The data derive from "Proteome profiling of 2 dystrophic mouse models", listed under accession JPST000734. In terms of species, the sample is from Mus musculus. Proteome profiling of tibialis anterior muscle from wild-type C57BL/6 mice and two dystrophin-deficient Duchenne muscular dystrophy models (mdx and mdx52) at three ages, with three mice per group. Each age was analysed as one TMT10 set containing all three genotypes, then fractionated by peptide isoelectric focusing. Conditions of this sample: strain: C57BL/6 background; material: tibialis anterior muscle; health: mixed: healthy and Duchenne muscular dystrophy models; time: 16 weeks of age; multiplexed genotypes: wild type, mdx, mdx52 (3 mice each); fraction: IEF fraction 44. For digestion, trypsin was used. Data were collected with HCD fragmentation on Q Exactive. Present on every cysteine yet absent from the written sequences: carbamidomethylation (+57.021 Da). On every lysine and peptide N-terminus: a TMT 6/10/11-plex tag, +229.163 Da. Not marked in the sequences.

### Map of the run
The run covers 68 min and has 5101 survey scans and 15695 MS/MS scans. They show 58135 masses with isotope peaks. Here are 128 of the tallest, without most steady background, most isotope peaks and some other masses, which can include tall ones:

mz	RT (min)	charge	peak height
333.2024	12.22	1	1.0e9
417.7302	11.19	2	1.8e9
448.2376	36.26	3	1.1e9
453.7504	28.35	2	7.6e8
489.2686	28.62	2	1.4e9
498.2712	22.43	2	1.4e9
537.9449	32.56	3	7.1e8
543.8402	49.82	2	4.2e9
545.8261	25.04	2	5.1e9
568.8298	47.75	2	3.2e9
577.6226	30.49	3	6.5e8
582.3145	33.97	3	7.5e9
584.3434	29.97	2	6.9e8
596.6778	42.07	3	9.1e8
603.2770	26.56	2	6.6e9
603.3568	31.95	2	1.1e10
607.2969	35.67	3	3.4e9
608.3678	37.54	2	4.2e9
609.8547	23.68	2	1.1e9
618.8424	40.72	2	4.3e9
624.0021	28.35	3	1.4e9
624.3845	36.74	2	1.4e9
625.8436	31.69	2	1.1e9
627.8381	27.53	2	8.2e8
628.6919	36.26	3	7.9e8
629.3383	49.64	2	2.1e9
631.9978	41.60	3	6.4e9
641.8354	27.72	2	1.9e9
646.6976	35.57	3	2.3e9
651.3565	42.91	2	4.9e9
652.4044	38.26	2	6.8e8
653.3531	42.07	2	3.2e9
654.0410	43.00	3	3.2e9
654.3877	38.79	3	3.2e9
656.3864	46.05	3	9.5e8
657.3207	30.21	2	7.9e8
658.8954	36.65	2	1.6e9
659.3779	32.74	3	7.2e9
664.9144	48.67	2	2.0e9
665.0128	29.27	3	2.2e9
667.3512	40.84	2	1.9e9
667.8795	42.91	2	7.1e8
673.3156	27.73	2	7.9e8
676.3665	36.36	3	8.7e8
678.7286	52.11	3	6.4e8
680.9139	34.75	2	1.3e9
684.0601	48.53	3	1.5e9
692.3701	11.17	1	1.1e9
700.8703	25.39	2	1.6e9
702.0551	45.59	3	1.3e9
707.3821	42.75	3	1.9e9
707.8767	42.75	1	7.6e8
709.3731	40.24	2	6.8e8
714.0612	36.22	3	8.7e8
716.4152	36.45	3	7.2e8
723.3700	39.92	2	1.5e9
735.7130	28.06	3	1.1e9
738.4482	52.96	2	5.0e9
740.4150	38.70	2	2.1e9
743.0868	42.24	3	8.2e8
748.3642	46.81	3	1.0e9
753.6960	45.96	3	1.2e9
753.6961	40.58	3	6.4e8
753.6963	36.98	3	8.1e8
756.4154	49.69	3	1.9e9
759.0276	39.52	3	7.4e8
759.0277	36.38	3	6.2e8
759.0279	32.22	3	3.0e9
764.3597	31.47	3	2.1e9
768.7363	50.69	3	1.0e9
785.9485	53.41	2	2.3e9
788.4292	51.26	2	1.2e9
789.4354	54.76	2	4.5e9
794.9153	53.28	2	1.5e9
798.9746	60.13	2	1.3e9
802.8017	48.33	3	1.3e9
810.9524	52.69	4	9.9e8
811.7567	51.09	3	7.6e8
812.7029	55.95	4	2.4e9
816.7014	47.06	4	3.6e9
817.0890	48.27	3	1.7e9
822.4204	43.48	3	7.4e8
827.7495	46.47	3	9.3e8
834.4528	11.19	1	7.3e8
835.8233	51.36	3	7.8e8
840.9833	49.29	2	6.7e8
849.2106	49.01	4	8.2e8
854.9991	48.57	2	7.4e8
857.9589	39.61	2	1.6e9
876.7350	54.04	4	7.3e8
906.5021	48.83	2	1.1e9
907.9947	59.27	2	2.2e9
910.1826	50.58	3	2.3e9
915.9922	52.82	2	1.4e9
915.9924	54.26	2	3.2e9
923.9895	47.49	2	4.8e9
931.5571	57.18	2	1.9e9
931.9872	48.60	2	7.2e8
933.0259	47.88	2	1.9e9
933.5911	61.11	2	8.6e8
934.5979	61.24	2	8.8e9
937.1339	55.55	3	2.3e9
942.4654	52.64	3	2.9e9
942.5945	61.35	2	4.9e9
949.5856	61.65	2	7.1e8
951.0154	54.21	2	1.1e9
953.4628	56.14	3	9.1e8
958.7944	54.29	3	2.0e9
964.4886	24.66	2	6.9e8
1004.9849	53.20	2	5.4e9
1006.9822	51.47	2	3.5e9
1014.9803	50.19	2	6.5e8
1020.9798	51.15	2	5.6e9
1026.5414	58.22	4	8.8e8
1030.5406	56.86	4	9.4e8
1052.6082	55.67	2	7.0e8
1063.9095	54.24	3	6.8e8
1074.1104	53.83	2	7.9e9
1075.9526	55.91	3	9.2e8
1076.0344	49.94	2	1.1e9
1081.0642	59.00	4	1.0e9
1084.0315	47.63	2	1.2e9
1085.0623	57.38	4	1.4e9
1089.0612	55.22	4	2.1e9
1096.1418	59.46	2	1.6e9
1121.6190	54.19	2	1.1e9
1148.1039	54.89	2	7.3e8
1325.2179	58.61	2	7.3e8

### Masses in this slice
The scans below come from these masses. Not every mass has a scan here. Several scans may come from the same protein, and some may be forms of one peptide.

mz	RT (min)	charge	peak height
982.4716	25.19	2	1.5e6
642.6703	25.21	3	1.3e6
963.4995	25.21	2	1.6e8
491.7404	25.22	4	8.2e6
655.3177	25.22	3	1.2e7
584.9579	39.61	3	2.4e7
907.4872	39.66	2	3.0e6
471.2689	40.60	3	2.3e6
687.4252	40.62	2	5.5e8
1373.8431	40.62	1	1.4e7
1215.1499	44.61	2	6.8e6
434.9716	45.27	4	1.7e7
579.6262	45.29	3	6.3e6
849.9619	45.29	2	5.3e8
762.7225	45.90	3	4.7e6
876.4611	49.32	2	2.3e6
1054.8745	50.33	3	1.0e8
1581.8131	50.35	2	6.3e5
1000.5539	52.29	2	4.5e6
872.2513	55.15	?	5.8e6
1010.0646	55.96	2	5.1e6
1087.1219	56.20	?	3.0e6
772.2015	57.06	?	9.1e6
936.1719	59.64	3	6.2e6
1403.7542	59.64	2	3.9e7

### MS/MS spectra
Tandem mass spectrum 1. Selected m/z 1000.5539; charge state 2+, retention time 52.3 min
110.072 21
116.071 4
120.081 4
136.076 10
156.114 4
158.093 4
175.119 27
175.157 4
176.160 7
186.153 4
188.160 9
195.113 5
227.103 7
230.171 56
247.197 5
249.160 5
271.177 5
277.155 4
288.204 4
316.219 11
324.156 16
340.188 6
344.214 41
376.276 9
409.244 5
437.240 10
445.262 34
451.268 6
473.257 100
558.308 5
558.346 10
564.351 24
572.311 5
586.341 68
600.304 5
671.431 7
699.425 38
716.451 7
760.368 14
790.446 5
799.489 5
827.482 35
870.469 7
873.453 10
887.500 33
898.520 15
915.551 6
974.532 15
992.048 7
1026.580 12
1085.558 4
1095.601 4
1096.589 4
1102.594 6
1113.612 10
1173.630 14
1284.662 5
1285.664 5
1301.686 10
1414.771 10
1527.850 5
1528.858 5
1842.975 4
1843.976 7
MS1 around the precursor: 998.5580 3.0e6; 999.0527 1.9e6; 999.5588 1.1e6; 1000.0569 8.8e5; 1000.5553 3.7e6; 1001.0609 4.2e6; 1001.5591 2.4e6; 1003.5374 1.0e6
Potential peptides: {"NELLQAQSPPELYLR": 0.99}
From: BAG family molecular chaperone regulator 5 (Bag5, Q8CI32)
Peak labels: imm. Y = 136.076 | y1-17 = 158.093 | y1 = 175.119 | internal PP = 195.113 | internal PE = 227.103 | whole tag = 230.171 | internal LY-28 = 249.160 | y2-17 = 271.177 | internal LY = 277.155 | y2 = 288.204 | a1 = 316.219 | internal PPE = 324.156 | internal PEL = 340.188 | b1 = 344.214 | internal PPEL = 437.240 | a2 = 445.262 | y3 = 451.268 | b2 = 473.257 | a3 = 558.346 | y4 = 564.351 | b3 = 586.341 | internal PPELY = 600.304 | a4 = 671.431 | b4 = 699.425 | y6 = 790.446 | a5 = 799.489 | b5 = 827.482 | y7-17 = 870.469 | y7 = 887.500 | b6 = 898.520 | y8 = 974.532 | p-17^2+ = 992.048 | b7 = 1026.580 | y9-17 = 1085.558 | b8-18 = 1095.601 | b8-17 = 1096.589 | y9 = 1102.594 | b8 = 1113.612 | y10 = 1173.630 | y11-17 = 1284.662 | y11-17 isotope = 1285.664 | y11 = 1301.686 | y12 = 1414.771 | y13 = 1527.850 | y13 isotope = 1528.858

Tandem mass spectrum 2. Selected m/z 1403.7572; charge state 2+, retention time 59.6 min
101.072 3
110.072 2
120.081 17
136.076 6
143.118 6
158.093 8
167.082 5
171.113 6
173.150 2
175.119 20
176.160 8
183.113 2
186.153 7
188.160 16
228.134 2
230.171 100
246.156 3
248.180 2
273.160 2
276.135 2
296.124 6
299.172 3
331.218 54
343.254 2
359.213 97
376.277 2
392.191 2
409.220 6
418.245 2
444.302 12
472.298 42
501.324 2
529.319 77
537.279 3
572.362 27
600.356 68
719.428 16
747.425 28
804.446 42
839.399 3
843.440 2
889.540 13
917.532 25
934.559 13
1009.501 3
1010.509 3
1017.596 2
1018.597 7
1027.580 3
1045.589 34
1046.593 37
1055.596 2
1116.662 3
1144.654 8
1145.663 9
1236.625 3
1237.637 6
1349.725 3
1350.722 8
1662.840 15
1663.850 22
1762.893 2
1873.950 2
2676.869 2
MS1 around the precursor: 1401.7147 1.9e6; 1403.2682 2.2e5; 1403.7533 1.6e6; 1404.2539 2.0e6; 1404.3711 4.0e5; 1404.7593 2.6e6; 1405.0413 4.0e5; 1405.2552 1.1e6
Potential peptides: {"ELGAFGLQVPSELGGLGLSNTQYAR": 0.99}
From: Very long-chain specific acyl-CoA dehydrogenase, mitochondrial (Acadvl, P50544)
Peak labels: imm. Q = 101.072 | imm. F = 120.081 | imm. Y = 136.076 | internal LG-28 = 143.118 | y1-17 = 158.093 | internal LG = 171.113 | y1 = 175.119 | internal QV = 228.134 | whole tag = 230.171 | y2 = 246.156 | internal GAF = 276.135 | internal GLQ = 299.172 | a1 = 331.218 | b1 = 359.213 | y3-17 = 392.191 | y3 = 409.220 | a2 = 444.302 | b2 = 472.298 | a3 = 501.324 | b3 = 529.319 | y4 = 537.279 | a4 = 572.362 | b4 = 600.356 | a5 = 719.428 | b5 = 747.425 | b6 = 804.446 | y7 = 839.399 | a7 = 889.540 | b7 = 917.532 | y9 = 1009.501 | y9 isotope = 1010.509 | a8 = 1017.596 | b8-18 = 1027.580 | b8 = 1045.589 | b8 isotope = 1046.593 | a9 = 1116.662 | b9 = 1144.654 | b9 isotope = 1145.663 | y12 = 1236.625 | y13 = 1349.725 | y16 = 1662.840 | y16 isotope = 1663.850

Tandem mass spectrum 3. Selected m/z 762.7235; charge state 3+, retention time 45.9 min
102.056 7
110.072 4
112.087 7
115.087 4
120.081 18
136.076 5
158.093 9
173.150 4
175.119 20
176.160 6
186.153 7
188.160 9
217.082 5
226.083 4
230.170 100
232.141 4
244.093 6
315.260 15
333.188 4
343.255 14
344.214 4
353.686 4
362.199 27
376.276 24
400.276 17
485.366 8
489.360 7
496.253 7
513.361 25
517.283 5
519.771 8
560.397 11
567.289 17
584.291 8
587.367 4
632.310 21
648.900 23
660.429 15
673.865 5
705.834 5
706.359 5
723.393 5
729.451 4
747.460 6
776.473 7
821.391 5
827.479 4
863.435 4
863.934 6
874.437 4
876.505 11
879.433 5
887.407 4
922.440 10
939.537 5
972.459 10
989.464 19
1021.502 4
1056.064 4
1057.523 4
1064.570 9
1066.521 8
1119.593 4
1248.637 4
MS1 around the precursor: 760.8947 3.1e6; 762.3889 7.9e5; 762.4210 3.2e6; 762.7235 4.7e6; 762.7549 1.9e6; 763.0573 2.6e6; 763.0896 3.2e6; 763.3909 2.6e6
Potential peptides: {"IGIFSENEEVTDRAYTGR": 0.99}
From: Sarcoplasmic/endoplasmic reticulum calcium ATPase 1 (Atp2a1, Q8R429)
Peak labels: imm. E = 102.056 | imm. R-17 = 112.087 | imm. F = 120.081 | imm. Y = 136.076 | y1-17 = 158.093 | y1 = 175.119 | internal SE = 217.082 | internal EN-18 = 226.083 | whole tag = 230.170 | y2 = 232.141 | internal EN = 244.093 | a1 = 315.260 | y3 = 333.188 | b1 = 343.255 | y6-17^2+ = 353.686 | y6^2+ = 362.199 | b2 = 400.276 | a3 = 485.366 | y4 = 496.253 | b3 = 513.361 | y9^2+ = 519.771 | y5 = 567.289 | y10^2+ = 584.291 | b4 = 660.429 | y12^2+ = 705.834 | y6-17 = 706.359 | y6 = 723.393 | b5-18 = 729.451 | b5 = 747.460 | y7-17 = 821.391 | b6 = 876.505 | y15^2+ = 887.407 | y8-17 = 922.440 | y17^2+ = 972.459 | y9-17 = 1021.502 | b8 = 1119.593 | b9 = 1248.637
Likely co-fragmented peptide: GTEDELDKYSEALK (3+), giving y1 = 376.276 | y2 = 489.360 | b3 = 517.283 | y3 = 560.397 | b4 = 632.310 | y5 = 776.473 | b6 = 874.437 | y6 = 939.537 | b7 = 989.464

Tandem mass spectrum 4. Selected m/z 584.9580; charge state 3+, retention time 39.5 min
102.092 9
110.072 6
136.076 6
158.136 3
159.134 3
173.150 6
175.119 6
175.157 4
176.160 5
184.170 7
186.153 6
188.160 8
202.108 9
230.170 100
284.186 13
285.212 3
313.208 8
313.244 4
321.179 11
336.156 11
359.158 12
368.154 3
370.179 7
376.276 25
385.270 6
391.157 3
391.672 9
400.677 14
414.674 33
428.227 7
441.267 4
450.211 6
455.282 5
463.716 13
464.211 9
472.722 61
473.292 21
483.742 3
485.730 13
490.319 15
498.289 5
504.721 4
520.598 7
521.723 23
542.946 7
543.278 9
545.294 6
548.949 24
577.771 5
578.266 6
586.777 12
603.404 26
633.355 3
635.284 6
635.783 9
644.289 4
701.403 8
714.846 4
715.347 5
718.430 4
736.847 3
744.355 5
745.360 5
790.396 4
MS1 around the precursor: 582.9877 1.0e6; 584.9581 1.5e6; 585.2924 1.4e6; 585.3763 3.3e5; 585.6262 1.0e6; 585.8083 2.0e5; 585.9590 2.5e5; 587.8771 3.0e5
Potential peptides: {"M(+15.99)QTYEVDLNK with a calcium ion in place of two protons (+37.947 Da) (unlocalised)": 0.35, "another sequence or form": 0.65}
From: Succinate dehydrogenase [ubiquinone] iron-sulfur subunit, mitochondrial (Sdhb, Q9CQA3), if the peptide is right
Peak labels: imm. Y = 136.076 | whole tag = 230.170 | y4-17^2+ = 370.179 | y1 = 376.276 | y5^2+ = 428.227 | b2-64 = 441.267 | y2-17 = 473.292 | y6-18^2+ = 483.742 | y2 = 490.319 | y3 = 603.404

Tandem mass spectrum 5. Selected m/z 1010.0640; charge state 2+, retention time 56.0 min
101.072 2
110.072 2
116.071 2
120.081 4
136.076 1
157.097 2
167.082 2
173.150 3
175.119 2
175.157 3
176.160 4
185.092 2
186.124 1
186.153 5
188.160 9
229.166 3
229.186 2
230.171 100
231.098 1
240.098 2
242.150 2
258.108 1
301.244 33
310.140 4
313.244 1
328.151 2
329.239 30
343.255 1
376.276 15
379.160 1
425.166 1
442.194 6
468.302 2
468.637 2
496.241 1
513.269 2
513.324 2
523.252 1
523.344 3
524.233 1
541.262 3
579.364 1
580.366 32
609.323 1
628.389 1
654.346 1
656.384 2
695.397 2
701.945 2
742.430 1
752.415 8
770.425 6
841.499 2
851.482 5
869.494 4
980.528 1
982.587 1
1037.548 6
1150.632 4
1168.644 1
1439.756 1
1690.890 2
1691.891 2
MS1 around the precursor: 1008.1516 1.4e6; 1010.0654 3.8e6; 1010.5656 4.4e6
Potential peptides: {"VPSE(+14.02)NVLGEVGDGFK": 0.90}
From: Very long-chain specific acyl-CoA dehydrogenase, mitochondrial (Acadvl, P50544)
Peak labels: imm. F = 120.081 | internal VG = 157.097 | internal PS-18 = 167.082 | internal PS = 185.092 | whole tag = 230.171 | internal SE(+14.02) = 231.098 | internal E(+14.02)N-18 = 240.098 | internal E(+14.02)N = 258.108 | a1 = 301.244 | internal PSE(+14.02)-18 = 310.140 | internal PSE(+14.02) = 328.151 | b1 = 329.239 | y1 = 376.276 | internal PSE(+14.02)N = 442.194 | b3 = 513.324 | y2 = 523.344 | internal PSE(+14.02)NV = 541.262 | y3 = 580.366 | a4 = 628.389 | internal PSE(+14.02)NVL = 654.346 | b4 = 656.384 | y4 = 695.397 | a5 = 742.430 | y5 = 752.415 | b5 = 770.425 | a6 = 841.499 | y6 = 851.482 | b6 = 869.494 | y7 = 980.528 | b7 = 982.587 | y8 = 1037.548 | y9 = 1150.632 | b9 = 1168.644 | b12 = 1439.756 | y14 = 1690.890 | y14 isotope = 1691.891

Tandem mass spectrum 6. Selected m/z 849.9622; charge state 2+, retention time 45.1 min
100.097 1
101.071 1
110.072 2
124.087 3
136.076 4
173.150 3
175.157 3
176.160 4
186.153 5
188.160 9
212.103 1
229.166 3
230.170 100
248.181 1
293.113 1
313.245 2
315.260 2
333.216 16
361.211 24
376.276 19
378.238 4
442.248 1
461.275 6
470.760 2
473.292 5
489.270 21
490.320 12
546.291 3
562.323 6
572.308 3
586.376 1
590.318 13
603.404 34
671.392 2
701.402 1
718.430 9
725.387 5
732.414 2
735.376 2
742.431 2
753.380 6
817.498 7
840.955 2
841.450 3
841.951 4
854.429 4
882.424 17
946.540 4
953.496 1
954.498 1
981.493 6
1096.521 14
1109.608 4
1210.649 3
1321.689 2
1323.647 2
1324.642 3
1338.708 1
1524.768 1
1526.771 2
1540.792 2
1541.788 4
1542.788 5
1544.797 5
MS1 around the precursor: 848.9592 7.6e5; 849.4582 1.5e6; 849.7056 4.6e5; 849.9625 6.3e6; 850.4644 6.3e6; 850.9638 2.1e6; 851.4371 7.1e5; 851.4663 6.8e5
Potential peptides: {"MQTYEVDLNK": 0.99}
From: Succinate dehydrogenase [ubiquinone] iron-sulfur subunit, mitochondrial (Sdhb, Q9CQA3)
Peak labels: imm. Q = 101.071 | imm. Y = 136.076 | whole tag = 230.170 | internal YE = 293.113 | a1 = 333.216 | b1 = 361.211 | y1 = 376.276 | a2 = 461.275 | y2-17 = 473.292 | b2 = 489.270 | y2 = 490.320 | a3 = 562.323 | b3-18 = 572.308 | y3-17 = 586.376 | b3 = 590.318 | y3 = 603.404 | y4-17 = 701.402 | y4 = 718.430 | a4 = 725.387 | b4-18 = 735.376 | b4 = 753.380 | y5 = 817.498 | p-18^2+ = 840.955 | p-17^2+ = 841.450 | p-17^2+ isotope = 841.951 | a5 = 854.429 | b5 = 882.424 | y6 = 946.540 | a6 = 953.496 | a6 isotope = 954.498 | b6 = 981.493 | b7 = 1096.521 | y7 = 1109.608 | y8 = 1210.649 | y9-17 = 1321.689 | b9 = 1323.647 | b9 isotope = 1324.642 | y9 = 1338.708

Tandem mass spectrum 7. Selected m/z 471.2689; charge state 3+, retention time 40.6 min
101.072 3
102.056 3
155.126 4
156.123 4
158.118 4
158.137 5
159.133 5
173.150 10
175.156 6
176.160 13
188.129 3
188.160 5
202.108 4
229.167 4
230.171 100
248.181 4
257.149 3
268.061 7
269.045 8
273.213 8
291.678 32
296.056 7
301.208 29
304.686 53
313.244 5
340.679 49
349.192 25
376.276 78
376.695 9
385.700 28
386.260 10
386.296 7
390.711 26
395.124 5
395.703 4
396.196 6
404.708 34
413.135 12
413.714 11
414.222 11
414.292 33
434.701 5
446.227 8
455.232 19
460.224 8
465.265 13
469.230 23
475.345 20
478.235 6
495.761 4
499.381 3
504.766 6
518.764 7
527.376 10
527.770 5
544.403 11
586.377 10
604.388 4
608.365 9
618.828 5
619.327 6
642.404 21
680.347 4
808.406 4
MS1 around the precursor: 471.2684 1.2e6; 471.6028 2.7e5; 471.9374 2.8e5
Potential peptides: {"ALIDQEVK + a calcium ion in place of two protons (+37.947 Da) (site open)": 0.90}
From: Acyl-protein thioesterase 1 (Lypla1, P97823)
Peak labels: imm. Q = 101.072 | imm. E = 102.056 | whole tag = 230.171 | a1 = 273.213 | b1 = 301.208 | y1 = 376.276 | a2 = 386.296 | internal ID(+37.95)Q = 395.124 | b2 = 414.292 | y5-17^2+ = 434.701 | p-18^3+ = 465.265 | y2 = 475.345 | a3 = 499.381 | b3 = 527.376 | y3-18 = 586.377 | y3 = 604.388 | b4 = 680.347 | b5 = 808.406

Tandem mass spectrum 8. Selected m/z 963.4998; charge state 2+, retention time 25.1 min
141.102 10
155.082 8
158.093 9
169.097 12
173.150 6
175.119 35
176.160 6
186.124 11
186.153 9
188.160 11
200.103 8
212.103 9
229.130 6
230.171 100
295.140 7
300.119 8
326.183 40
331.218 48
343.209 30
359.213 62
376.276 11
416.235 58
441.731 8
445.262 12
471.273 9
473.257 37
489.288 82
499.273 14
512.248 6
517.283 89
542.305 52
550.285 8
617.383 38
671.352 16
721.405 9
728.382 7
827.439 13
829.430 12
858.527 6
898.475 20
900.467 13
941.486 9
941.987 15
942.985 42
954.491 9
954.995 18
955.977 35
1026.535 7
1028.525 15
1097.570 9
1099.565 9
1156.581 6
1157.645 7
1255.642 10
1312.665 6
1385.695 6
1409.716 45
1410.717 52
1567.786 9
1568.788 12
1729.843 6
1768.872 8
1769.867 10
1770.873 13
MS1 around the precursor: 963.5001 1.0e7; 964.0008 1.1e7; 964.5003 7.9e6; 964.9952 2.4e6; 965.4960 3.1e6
Potential peptides: {"EGTPGGTAQAGVEAQPAR": 0.99}
From: Ryanodine receptor 1 (Ryr1, E9PZQ0)
Peak labels: internal PA-28 = 141.102 | internal PG = 155.082 | y1-17 = 158.093 | internal PA = 169.097 | y1 = 175.119 | internal AQ = 200.103 | internal PGG = 212.103 | y2-17 = 229.130 | whole tag = 230.171 | y3-17 = 326.183 | a1 = 331.218 | y3 = 343.209 | b1 = 359.213 | b2 = 416.235 | y4 = 471.273 | a3 = 489.288 | b3-18 = 499.273 | internal PGGTAQ = 512.248 | b3 = 517.283 | y5 = 542.305 | b5 = 671.352 | b6 = 728.382 | y8 = 827.439 | b7 = 829.430 | y9 = 898.475 | b8 = 900.467 | p-18^2+ = 954.491 | p-17^2+ = 954.995 | y10 = 1026.535 | b9 = 1028.525 | y11 = 1097.570 | b10 = 1099.565 | b11 = 1156.581 | b12 = 1255.642 | y14 = 1312.665 | y15 = 1409.716 | y15 isotope = 1410.717 | y17 = 1567.786 | y17 isotope = 1568.788

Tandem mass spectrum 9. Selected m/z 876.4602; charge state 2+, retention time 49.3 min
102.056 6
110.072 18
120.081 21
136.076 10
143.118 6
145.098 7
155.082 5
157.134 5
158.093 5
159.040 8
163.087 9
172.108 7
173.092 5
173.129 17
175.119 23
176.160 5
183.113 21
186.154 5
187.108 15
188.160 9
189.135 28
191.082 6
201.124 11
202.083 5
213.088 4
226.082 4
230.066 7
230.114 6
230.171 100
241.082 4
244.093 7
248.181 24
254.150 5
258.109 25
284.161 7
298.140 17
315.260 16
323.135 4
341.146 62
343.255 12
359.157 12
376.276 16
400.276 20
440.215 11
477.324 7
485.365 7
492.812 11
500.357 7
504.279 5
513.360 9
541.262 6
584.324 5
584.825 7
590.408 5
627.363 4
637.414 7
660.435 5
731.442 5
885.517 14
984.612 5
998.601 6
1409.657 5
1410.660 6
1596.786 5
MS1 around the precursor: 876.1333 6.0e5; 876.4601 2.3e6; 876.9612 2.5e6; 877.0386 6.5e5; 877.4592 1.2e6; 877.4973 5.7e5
Potential peptides: {"IGIFSENEEVTD(+14.02)R": 0.45, "IGIFSE(+14.02)NEEVTDR": 0.10, "IGIFSENE(+14.02)EVTDR": 0.10, "IGIFSENEE(+14.02)VTDR": 0.10, "another sequence or form": 0.25}
From: Sarcoplasmic/endoplasmic reticulum calcium ATPase 1 (Atp2a1, Q8R429)
Peak labels for the leading candidate: imm. E = 102.056 | imm. F = 120.081 | y1-17 = 158.093 | y1 = 175.119 | whole tag = 230.171 | a1 = 315.260 | b1 = 343.255 | b2 = 400.276 | a3 = 485.365 | y4 = 504.279 | b3 = 513.360 | b4 = 660.435 | y12 = 1409.657 | y12 isotope = 1410.660

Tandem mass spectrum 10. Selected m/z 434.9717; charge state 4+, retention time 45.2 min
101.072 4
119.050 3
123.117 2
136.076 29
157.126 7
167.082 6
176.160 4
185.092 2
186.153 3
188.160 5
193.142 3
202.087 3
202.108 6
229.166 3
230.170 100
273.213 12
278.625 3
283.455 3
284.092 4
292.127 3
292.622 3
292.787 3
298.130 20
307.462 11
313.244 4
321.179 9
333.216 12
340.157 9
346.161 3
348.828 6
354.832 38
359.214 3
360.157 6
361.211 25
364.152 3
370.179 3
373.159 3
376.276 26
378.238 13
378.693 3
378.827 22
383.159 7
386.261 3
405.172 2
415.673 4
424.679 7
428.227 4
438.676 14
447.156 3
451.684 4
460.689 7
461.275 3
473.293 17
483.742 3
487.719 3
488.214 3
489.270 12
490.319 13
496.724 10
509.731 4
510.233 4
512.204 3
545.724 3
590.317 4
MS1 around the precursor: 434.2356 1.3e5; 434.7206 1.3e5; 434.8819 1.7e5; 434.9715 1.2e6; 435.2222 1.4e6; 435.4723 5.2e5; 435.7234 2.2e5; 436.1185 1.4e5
Against scan 6, the neutral mass is about 37.95 Da heavier. Shared peaks include scan 6's b1, b2, b3, y1 and y2.
Potential peptides: {"MQTYEVDLNK with a calcium ion in place of two protons (+37.947 Da) (unlocalised)": 0.90}
From: Succinate dehydrogenase [ubiquinone] iron-sulfur subunit, mitochondrial (Sdhb, Q9CQA3)
Peak labels: imm. Q = 101.072 | imm. Y = 136.076 | whole tag = 230.170 | a1 = 333.216 | b1 = 361.211 | y4-17^2+ = 370.179 | y1 = 376.276 | y4^2+ = 378.693 | y5^2+ = 428.227 | a2 = 461.275 | y2-17 = 473.293 | y6-18^2+ = 483.742 | b2 = 489.270 | y2 = 490.319 | b3 = 590.317

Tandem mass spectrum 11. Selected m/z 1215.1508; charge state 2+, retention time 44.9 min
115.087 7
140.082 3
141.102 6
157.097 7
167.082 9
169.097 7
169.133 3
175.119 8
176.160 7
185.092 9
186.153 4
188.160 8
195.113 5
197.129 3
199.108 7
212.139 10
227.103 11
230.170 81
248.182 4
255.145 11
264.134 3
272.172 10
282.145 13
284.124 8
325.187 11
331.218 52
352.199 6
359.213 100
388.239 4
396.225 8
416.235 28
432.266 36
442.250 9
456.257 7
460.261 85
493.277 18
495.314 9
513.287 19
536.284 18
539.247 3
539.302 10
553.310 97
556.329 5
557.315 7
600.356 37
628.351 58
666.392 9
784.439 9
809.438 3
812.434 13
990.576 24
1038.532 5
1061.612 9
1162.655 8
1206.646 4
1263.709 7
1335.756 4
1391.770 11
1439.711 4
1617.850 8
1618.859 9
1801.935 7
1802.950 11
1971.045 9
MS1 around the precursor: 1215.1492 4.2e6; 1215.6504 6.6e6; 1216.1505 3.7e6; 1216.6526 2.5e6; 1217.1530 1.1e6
Potential peptides: {"ETPAPSPEGATTAPVQIPPSPR": 0.99}
From: Nascent polypeptide-associated complex subunit alpha, muscle-specific form (Naca, P70670)
Peak labels: internal PA-28 = 141.102 | internal PS-28 = 157.097 | internal PS-18 = 167.082 | internal PA = 169.097 | internal PV-28 = 169.133 | y1 = 175.119 | internal PS = 185.092 | internal PP = 195.113 | internal PV = 197.129 | internal TP = 199.108 | internal PE = 227.103 | whole tag = 230.170 | y2-17 = 255.145 | internal PSP-18 = 264.134 | y2 = 272.172 | internal PSP = 282.145 | internal PEG = 284.124 | internal PVQ = 325.187 | a1 = 331.218 | b1 = 359.213 | internal APVQ = 396.225 | a2 = 432.266 | b2-18 = 442.250 | y4 = 456.257 | b2 = 460.261 | y5-17 = 536.284 | internal PSPEGA = 539.247 | b3-18 = 539.302 | y5 = 553.310 | b3 = 557.315 | a4 = 600.356 | b4 = 628.351 | y6 = 666.392 | a6 = 784.439 | y16^2+ = 809.438 | b6 = 812.434 | y9 = 990.576 | b8 = 1038.532 | y10 = 1061.612 | y11 = 1162.655 | p-17^2+ = 1206.646 | y12 = 1263.709 | y14 = 1391.770 | b13 = 1439.711 | y16 = 1617.850 | y16 isotope = 1618.859 | y18 = 1801.935 | y18 isotope = 1802.950

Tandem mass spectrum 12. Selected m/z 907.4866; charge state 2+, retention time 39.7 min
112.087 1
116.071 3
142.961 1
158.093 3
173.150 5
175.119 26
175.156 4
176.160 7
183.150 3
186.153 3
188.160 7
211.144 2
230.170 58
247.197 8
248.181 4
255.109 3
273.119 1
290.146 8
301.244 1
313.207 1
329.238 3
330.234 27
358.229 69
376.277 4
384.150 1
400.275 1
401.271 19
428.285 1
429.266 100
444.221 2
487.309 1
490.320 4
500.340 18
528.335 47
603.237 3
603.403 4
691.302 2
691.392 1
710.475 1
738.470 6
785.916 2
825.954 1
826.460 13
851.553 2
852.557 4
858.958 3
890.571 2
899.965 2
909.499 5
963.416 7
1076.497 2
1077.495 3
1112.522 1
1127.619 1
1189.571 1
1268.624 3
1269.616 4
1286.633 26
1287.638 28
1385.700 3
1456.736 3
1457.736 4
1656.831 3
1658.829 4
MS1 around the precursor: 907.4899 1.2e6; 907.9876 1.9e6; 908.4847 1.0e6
Potential peptides: {"QAVPLIGSQANSEDR": 0.99}
From: Cyclin-dependent kinase inhibitor 1B (Cdkn1b, P46414)
Peak labels: imm. R-17 = 112.087 | y1-17 = 158.093 | y1 = 175.119 | internal PL-28 = 183.150 | internal PL = 211.144 | whole tag = 230.170 | y2-17 = 273.119 | y2 = 290.146 | a1 = 330.234 | b1 = 358.229 | a2 = 401.271 | b2 = 429.266 | a3 = 500.340 | b3 = 528.335 | y5-17 = 603.237 | y6 = 691.302 | a5 = 710.475 | b5 = 738.470 | b6 = 851.553 | b7-18 = 890.571 | y9 = 963.416 | y10 = 1076.497 | y11 = 1189.571 | y12-18 = 1268.624 | y12-17 = 1269.616 | y12 = 1286.633 | y12 isotope = 1287.638 | y13 = 1385.700 | y14 = 1456.736 | y14 isotope = 1457.736

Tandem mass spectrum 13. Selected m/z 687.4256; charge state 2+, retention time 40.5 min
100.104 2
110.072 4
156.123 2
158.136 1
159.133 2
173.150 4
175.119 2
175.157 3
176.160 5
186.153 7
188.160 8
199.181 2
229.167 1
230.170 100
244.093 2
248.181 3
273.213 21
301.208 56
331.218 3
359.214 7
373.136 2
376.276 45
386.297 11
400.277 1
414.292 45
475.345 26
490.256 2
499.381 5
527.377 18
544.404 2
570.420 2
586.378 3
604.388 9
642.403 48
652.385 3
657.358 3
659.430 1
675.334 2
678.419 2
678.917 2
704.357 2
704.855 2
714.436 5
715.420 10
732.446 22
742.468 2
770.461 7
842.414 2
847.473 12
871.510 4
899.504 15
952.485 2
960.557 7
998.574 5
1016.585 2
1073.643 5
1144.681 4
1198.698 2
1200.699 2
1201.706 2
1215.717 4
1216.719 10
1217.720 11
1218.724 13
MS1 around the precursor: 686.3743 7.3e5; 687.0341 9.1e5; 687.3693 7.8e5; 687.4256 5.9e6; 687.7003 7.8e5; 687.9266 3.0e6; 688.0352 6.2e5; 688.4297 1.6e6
Compared with scan 7, this peptide measures about 37.95 Da lighter. Recurring here: scan 7's b1, b2, b3, y1, y2 and y3. Moved by the same mass: that scan's b4 to 642.403, b5 to 770.461.
Potential peptides: {"ALIDQEVK": 0.99}
From: Acyl-protein thioesterase 1 (Lypla1, P97823)
Peak labels: whole tag = 230.170 | internal DQ = 244.093 | a1 = 273.213 | b1 = 301.208 | internal DQE = 373.136 | y1 = 376.276 | a2 = 386.297 | b2 = 414.292 | y2 = 475.345 | a3 = 499.381 | b3 = 527.377 | y3-18 = 586.378 | y3 = 604.388 | b4 = 642.403 | p-18^2+ = 678.419 | p-17^2+ = 678.917 | y4-18 = 714.436 | y4-17 = 715.420 | y4 = 732.446 | a5 = 742.468 | b5 = 770.461 | y5 = 847.473 | a6 = 871.510 | b6 = 899.504 | y6 = 960.557 | b7 = 998.574 | y7 = 1073.643

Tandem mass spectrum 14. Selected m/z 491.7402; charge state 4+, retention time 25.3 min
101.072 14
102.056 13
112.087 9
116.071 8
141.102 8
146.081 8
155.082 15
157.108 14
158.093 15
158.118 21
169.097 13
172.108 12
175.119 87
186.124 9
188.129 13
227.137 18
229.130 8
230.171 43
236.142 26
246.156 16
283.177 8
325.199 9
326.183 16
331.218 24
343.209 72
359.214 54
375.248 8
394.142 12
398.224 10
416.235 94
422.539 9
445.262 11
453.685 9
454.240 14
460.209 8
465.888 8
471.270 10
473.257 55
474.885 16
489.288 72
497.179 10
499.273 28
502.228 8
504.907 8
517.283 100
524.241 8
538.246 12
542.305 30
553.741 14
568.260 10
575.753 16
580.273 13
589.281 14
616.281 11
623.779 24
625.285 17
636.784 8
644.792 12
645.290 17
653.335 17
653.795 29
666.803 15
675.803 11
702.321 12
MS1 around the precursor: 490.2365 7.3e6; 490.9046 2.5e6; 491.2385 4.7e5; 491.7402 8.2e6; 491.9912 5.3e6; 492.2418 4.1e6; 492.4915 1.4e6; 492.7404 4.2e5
Against scan 8, the neutral mass is about 37.95 Da heavier. Recurring here: scan 8's b1, b2, b3, y1, y3, y4 and y5.
Potential peptides: {"EGTPGGTAQAGVEAQPAR with a calcium ion in place of two protons (+37.947 Da) (unlocalised)": 0.90}
From: Ryanodine receptor 1 (Ryr1, E9PZQ0)
Peak labels: imm. Q = 101.072 | imm. E = 102.056 | imm. R-17 = 112.087 | internal PA-28 = 141.102 | internal PG = 155.082 | y1-18 = 157.108 | y1-17 = 158.093 | internal PA = 169.097 | y3^2+ = 172.108 | y1 = 175.119 | y2-17 = 229.130 | whole tag = 230.171 | y2 = 246.156 | y3-18 = 325.199 | y3-17 = 326.183 | a1 = 331.218 | y3 = 343.209 | b1 = 359.214 | b2-18 = 398.224 | b2 = 416.235 | y4-17 = 454.240 | y4 = 471.270 | a3 = 489.288 | b3-18 = 499.273 | b3 = 517.283 | y5 = 542.305 | y11^2+ = 568.260 | y14-18^2+ = 666.803 | y14^2+ = 675.803

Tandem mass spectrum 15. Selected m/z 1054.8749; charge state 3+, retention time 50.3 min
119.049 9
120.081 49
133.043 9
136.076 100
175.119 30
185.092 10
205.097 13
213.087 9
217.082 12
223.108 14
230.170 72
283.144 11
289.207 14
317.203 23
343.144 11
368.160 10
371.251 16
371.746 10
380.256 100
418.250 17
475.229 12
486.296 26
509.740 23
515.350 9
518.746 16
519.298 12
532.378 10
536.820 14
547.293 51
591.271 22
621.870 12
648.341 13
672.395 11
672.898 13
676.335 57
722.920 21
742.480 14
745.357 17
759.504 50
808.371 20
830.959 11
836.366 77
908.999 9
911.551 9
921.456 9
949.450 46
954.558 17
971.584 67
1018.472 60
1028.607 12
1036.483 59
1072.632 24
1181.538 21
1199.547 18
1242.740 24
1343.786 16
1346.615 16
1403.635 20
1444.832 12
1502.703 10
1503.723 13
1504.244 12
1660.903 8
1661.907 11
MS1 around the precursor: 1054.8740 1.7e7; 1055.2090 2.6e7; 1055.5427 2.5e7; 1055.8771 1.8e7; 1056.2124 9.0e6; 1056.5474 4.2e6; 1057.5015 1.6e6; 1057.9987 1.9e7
Potential peptides: {"STEECLSYFGVSETTGLTPDQVKR": 0.99}
From: Sarcoplasmic/endoplasmic reticulum calcium ATPase 1 (Atp2a1, Q8R429)
Peak labels: imm. F = 120.081 | imm. C(cam) = 133.043 | imm. Y = 136.076 | y1 = 175.119 | internal PD-28 = 185.092 | internal FG = 205.097 | internal PD = 213.087 | internal SE = 217.082 | whole tag = 230.170 | a1 = 289.207 | b1 = 317.203 | internal YFG = 368.160 | y4-17^2+ = 371.746 | y4^2+ = 380.256 | b2 = 418.250 | y6^2+ = 486.296 | y2-17 = 515.350 | a3 = 519.298 | y2 = 532.378 | y7^2+ = 536.820 | b3 = 547.293 | y9^2+ = 621.870 | a4 = 648.341 | y10^2+ = 672.395 | y10^2+ isotope = 672.898 | b4 = 676.335 | y11^2+ = 722.920 | y4-17 = 742.480 | y4 = 759.504 | a5 = 808.371 | y13^2+ = 830.959 | b5 = 836.366 | y15^2+ = 908.999 | a6 = 921.456 | b6 = 949.450 | y6-17 = 954.558 | y6 = 971.584 | b7-18 = 1018.472 | b7 = 1036.483 | y7 = 1072.632 | b8-18 = 1181.538 | b8 = 1199.547 | y9 = 1242.740 | y10 = 1343.786 | b9 = 1346.615 | b10 = 1403.635 | y11 = 1444.832 | b11 = 1502.703 | y13 = 1660.903 | y13 isotope = 1661.907

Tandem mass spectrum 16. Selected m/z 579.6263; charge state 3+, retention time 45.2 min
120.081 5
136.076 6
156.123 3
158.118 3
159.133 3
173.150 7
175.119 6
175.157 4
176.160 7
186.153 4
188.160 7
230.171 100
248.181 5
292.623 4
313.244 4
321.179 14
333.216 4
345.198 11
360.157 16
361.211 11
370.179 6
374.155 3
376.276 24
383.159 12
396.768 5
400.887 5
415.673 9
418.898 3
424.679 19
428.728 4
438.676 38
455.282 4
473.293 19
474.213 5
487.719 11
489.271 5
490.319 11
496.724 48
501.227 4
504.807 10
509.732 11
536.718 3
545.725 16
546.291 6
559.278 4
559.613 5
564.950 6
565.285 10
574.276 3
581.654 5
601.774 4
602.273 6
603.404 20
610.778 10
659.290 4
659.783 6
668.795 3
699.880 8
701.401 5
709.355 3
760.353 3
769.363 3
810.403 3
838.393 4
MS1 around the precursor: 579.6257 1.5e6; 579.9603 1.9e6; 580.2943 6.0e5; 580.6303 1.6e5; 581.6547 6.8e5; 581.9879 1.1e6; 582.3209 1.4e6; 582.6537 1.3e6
Same neutral mass as scan 10, at another charge and at about the same time. The peaks in common include scan 10's b1, b2, y1 and y2.
Potential peptides: {"MQTYEVDLNK with a calcium ion in place of two protons (+37.947 Da) (unlocalised)": 0.90}
From: Succinate dehydrogenase [ubiquinone] iron-sulfur subunit, mitochondrial (Sdhb, Q9CQA3)
Peak labels: imm. Y = 136.076 | whole tag = 230.171 | a1 = 333.216 | b1 = 361.211 | y4-17^2+ = 370.179 | y1 = 376.276 | y2-17 = 473.293 | b2 = 489.271 | y2 = 490.319 | y7^2+ = 574.276 | y3 = 603.404

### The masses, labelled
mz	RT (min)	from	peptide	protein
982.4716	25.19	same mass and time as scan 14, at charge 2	EGTPGGTAQAGVEAQPAR, carrying a calcium ion in place of two protons (+37.947 Da) at an undetermined site	Ryr1
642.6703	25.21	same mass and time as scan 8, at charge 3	EGTPGGTAQAGVEAQPAR	Ryr1
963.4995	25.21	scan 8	EGTPGGTAQAGVEAQPAR	Ryr1
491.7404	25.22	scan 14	EGTPGGTAQAGVEAQPAR + a calcium ion in place of two protons (+37.947 Da) (site open)	Ryr1
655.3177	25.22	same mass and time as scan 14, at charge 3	EGTPGGTAQAGVEAQPAR plus a calcium ion in place of two protons (+37.947 Da), site not determined	Ryr1
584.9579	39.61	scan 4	M(+15.99)QTYEVDLNK plus a calcium ion in place of two protons (+37.947 Da), site not determined (only a guess)	Sdhb, if the peptide is right
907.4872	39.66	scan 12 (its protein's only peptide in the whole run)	QAVPLIGSQANSEDR	Cdkn1b (rests on one peptide)
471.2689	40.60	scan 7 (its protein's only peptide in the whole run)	ALIDQEVK plus a calcium ion in place of two protons (+37.947 Da), site not determined	Lypla1 (rests on one peptide)
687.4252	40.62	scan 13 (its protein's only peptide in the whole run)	ALIDQEVK	Lypla1 (rests on one peptide)
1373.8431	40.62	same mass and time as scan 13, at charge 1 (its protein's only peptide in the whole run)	ALIDQEVK	Lypla1 (rests on one peptide)
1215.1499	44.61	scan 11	ETPAPSPEGATTAPVQIPPSPR	Naca
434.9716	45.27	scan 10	MQTYEVDLNK and a calcium ion in place of two protons (+37.947 Da), position not fixed by the fragments	Sdhb
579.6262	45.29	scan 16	MQTYEVDLNK + a calcium ion in place of two protons (+37.947 Da) (site open)	Sdhb
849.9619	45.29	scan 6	MQTYEVDLNK	Sdhb
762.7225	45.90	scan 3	IGIFSENEEVTDRAYTGR	Atp2a1
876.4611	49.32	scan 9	IGIFSENEEVTD(+14.02)R (site uncertain)	Atp2a1
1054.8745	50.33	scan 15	STEECLSYFGVSETTGLTPDQVKR	Atp2a1
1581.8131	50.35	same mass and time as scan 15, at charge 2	STEECLSYFGVSETTGLTPDQVKR	Atp2a1
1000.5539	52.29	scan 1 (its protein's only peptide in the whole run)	NELLQAQSPPELYLR	Bag5 (rests on one peptide)
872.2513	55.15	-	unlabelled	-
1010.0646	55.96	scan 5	VPSE(+14.02)NVLGEVGDGFK	Acadvl
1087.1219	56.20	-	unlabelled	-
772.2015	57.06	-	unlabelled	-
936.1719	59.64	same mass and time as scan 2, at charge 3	ELGAFGLQVPSELGGLGLSNTQYAR	Acadvl
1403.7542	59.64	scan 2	ELGAFGLQVPSELGGLGLSNTQYAR	Acadvl

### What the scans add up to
- Scans 2 and 5: 2 peptides of Very long-chain specific acyl-CoA dehydrogenase, mitochondrial (Acadvl, P50544). These scans cover residues 139-163 and 318-332 of its 656 residues.
- Scans 3, 9 and 15: 3 peptides of Sarcoplasmic/endoplasmic reticulum calcium ATPase 1 (Atp2a1, Q8R429). These scans cover residues 8-31 and 639-656 of its 994 residues.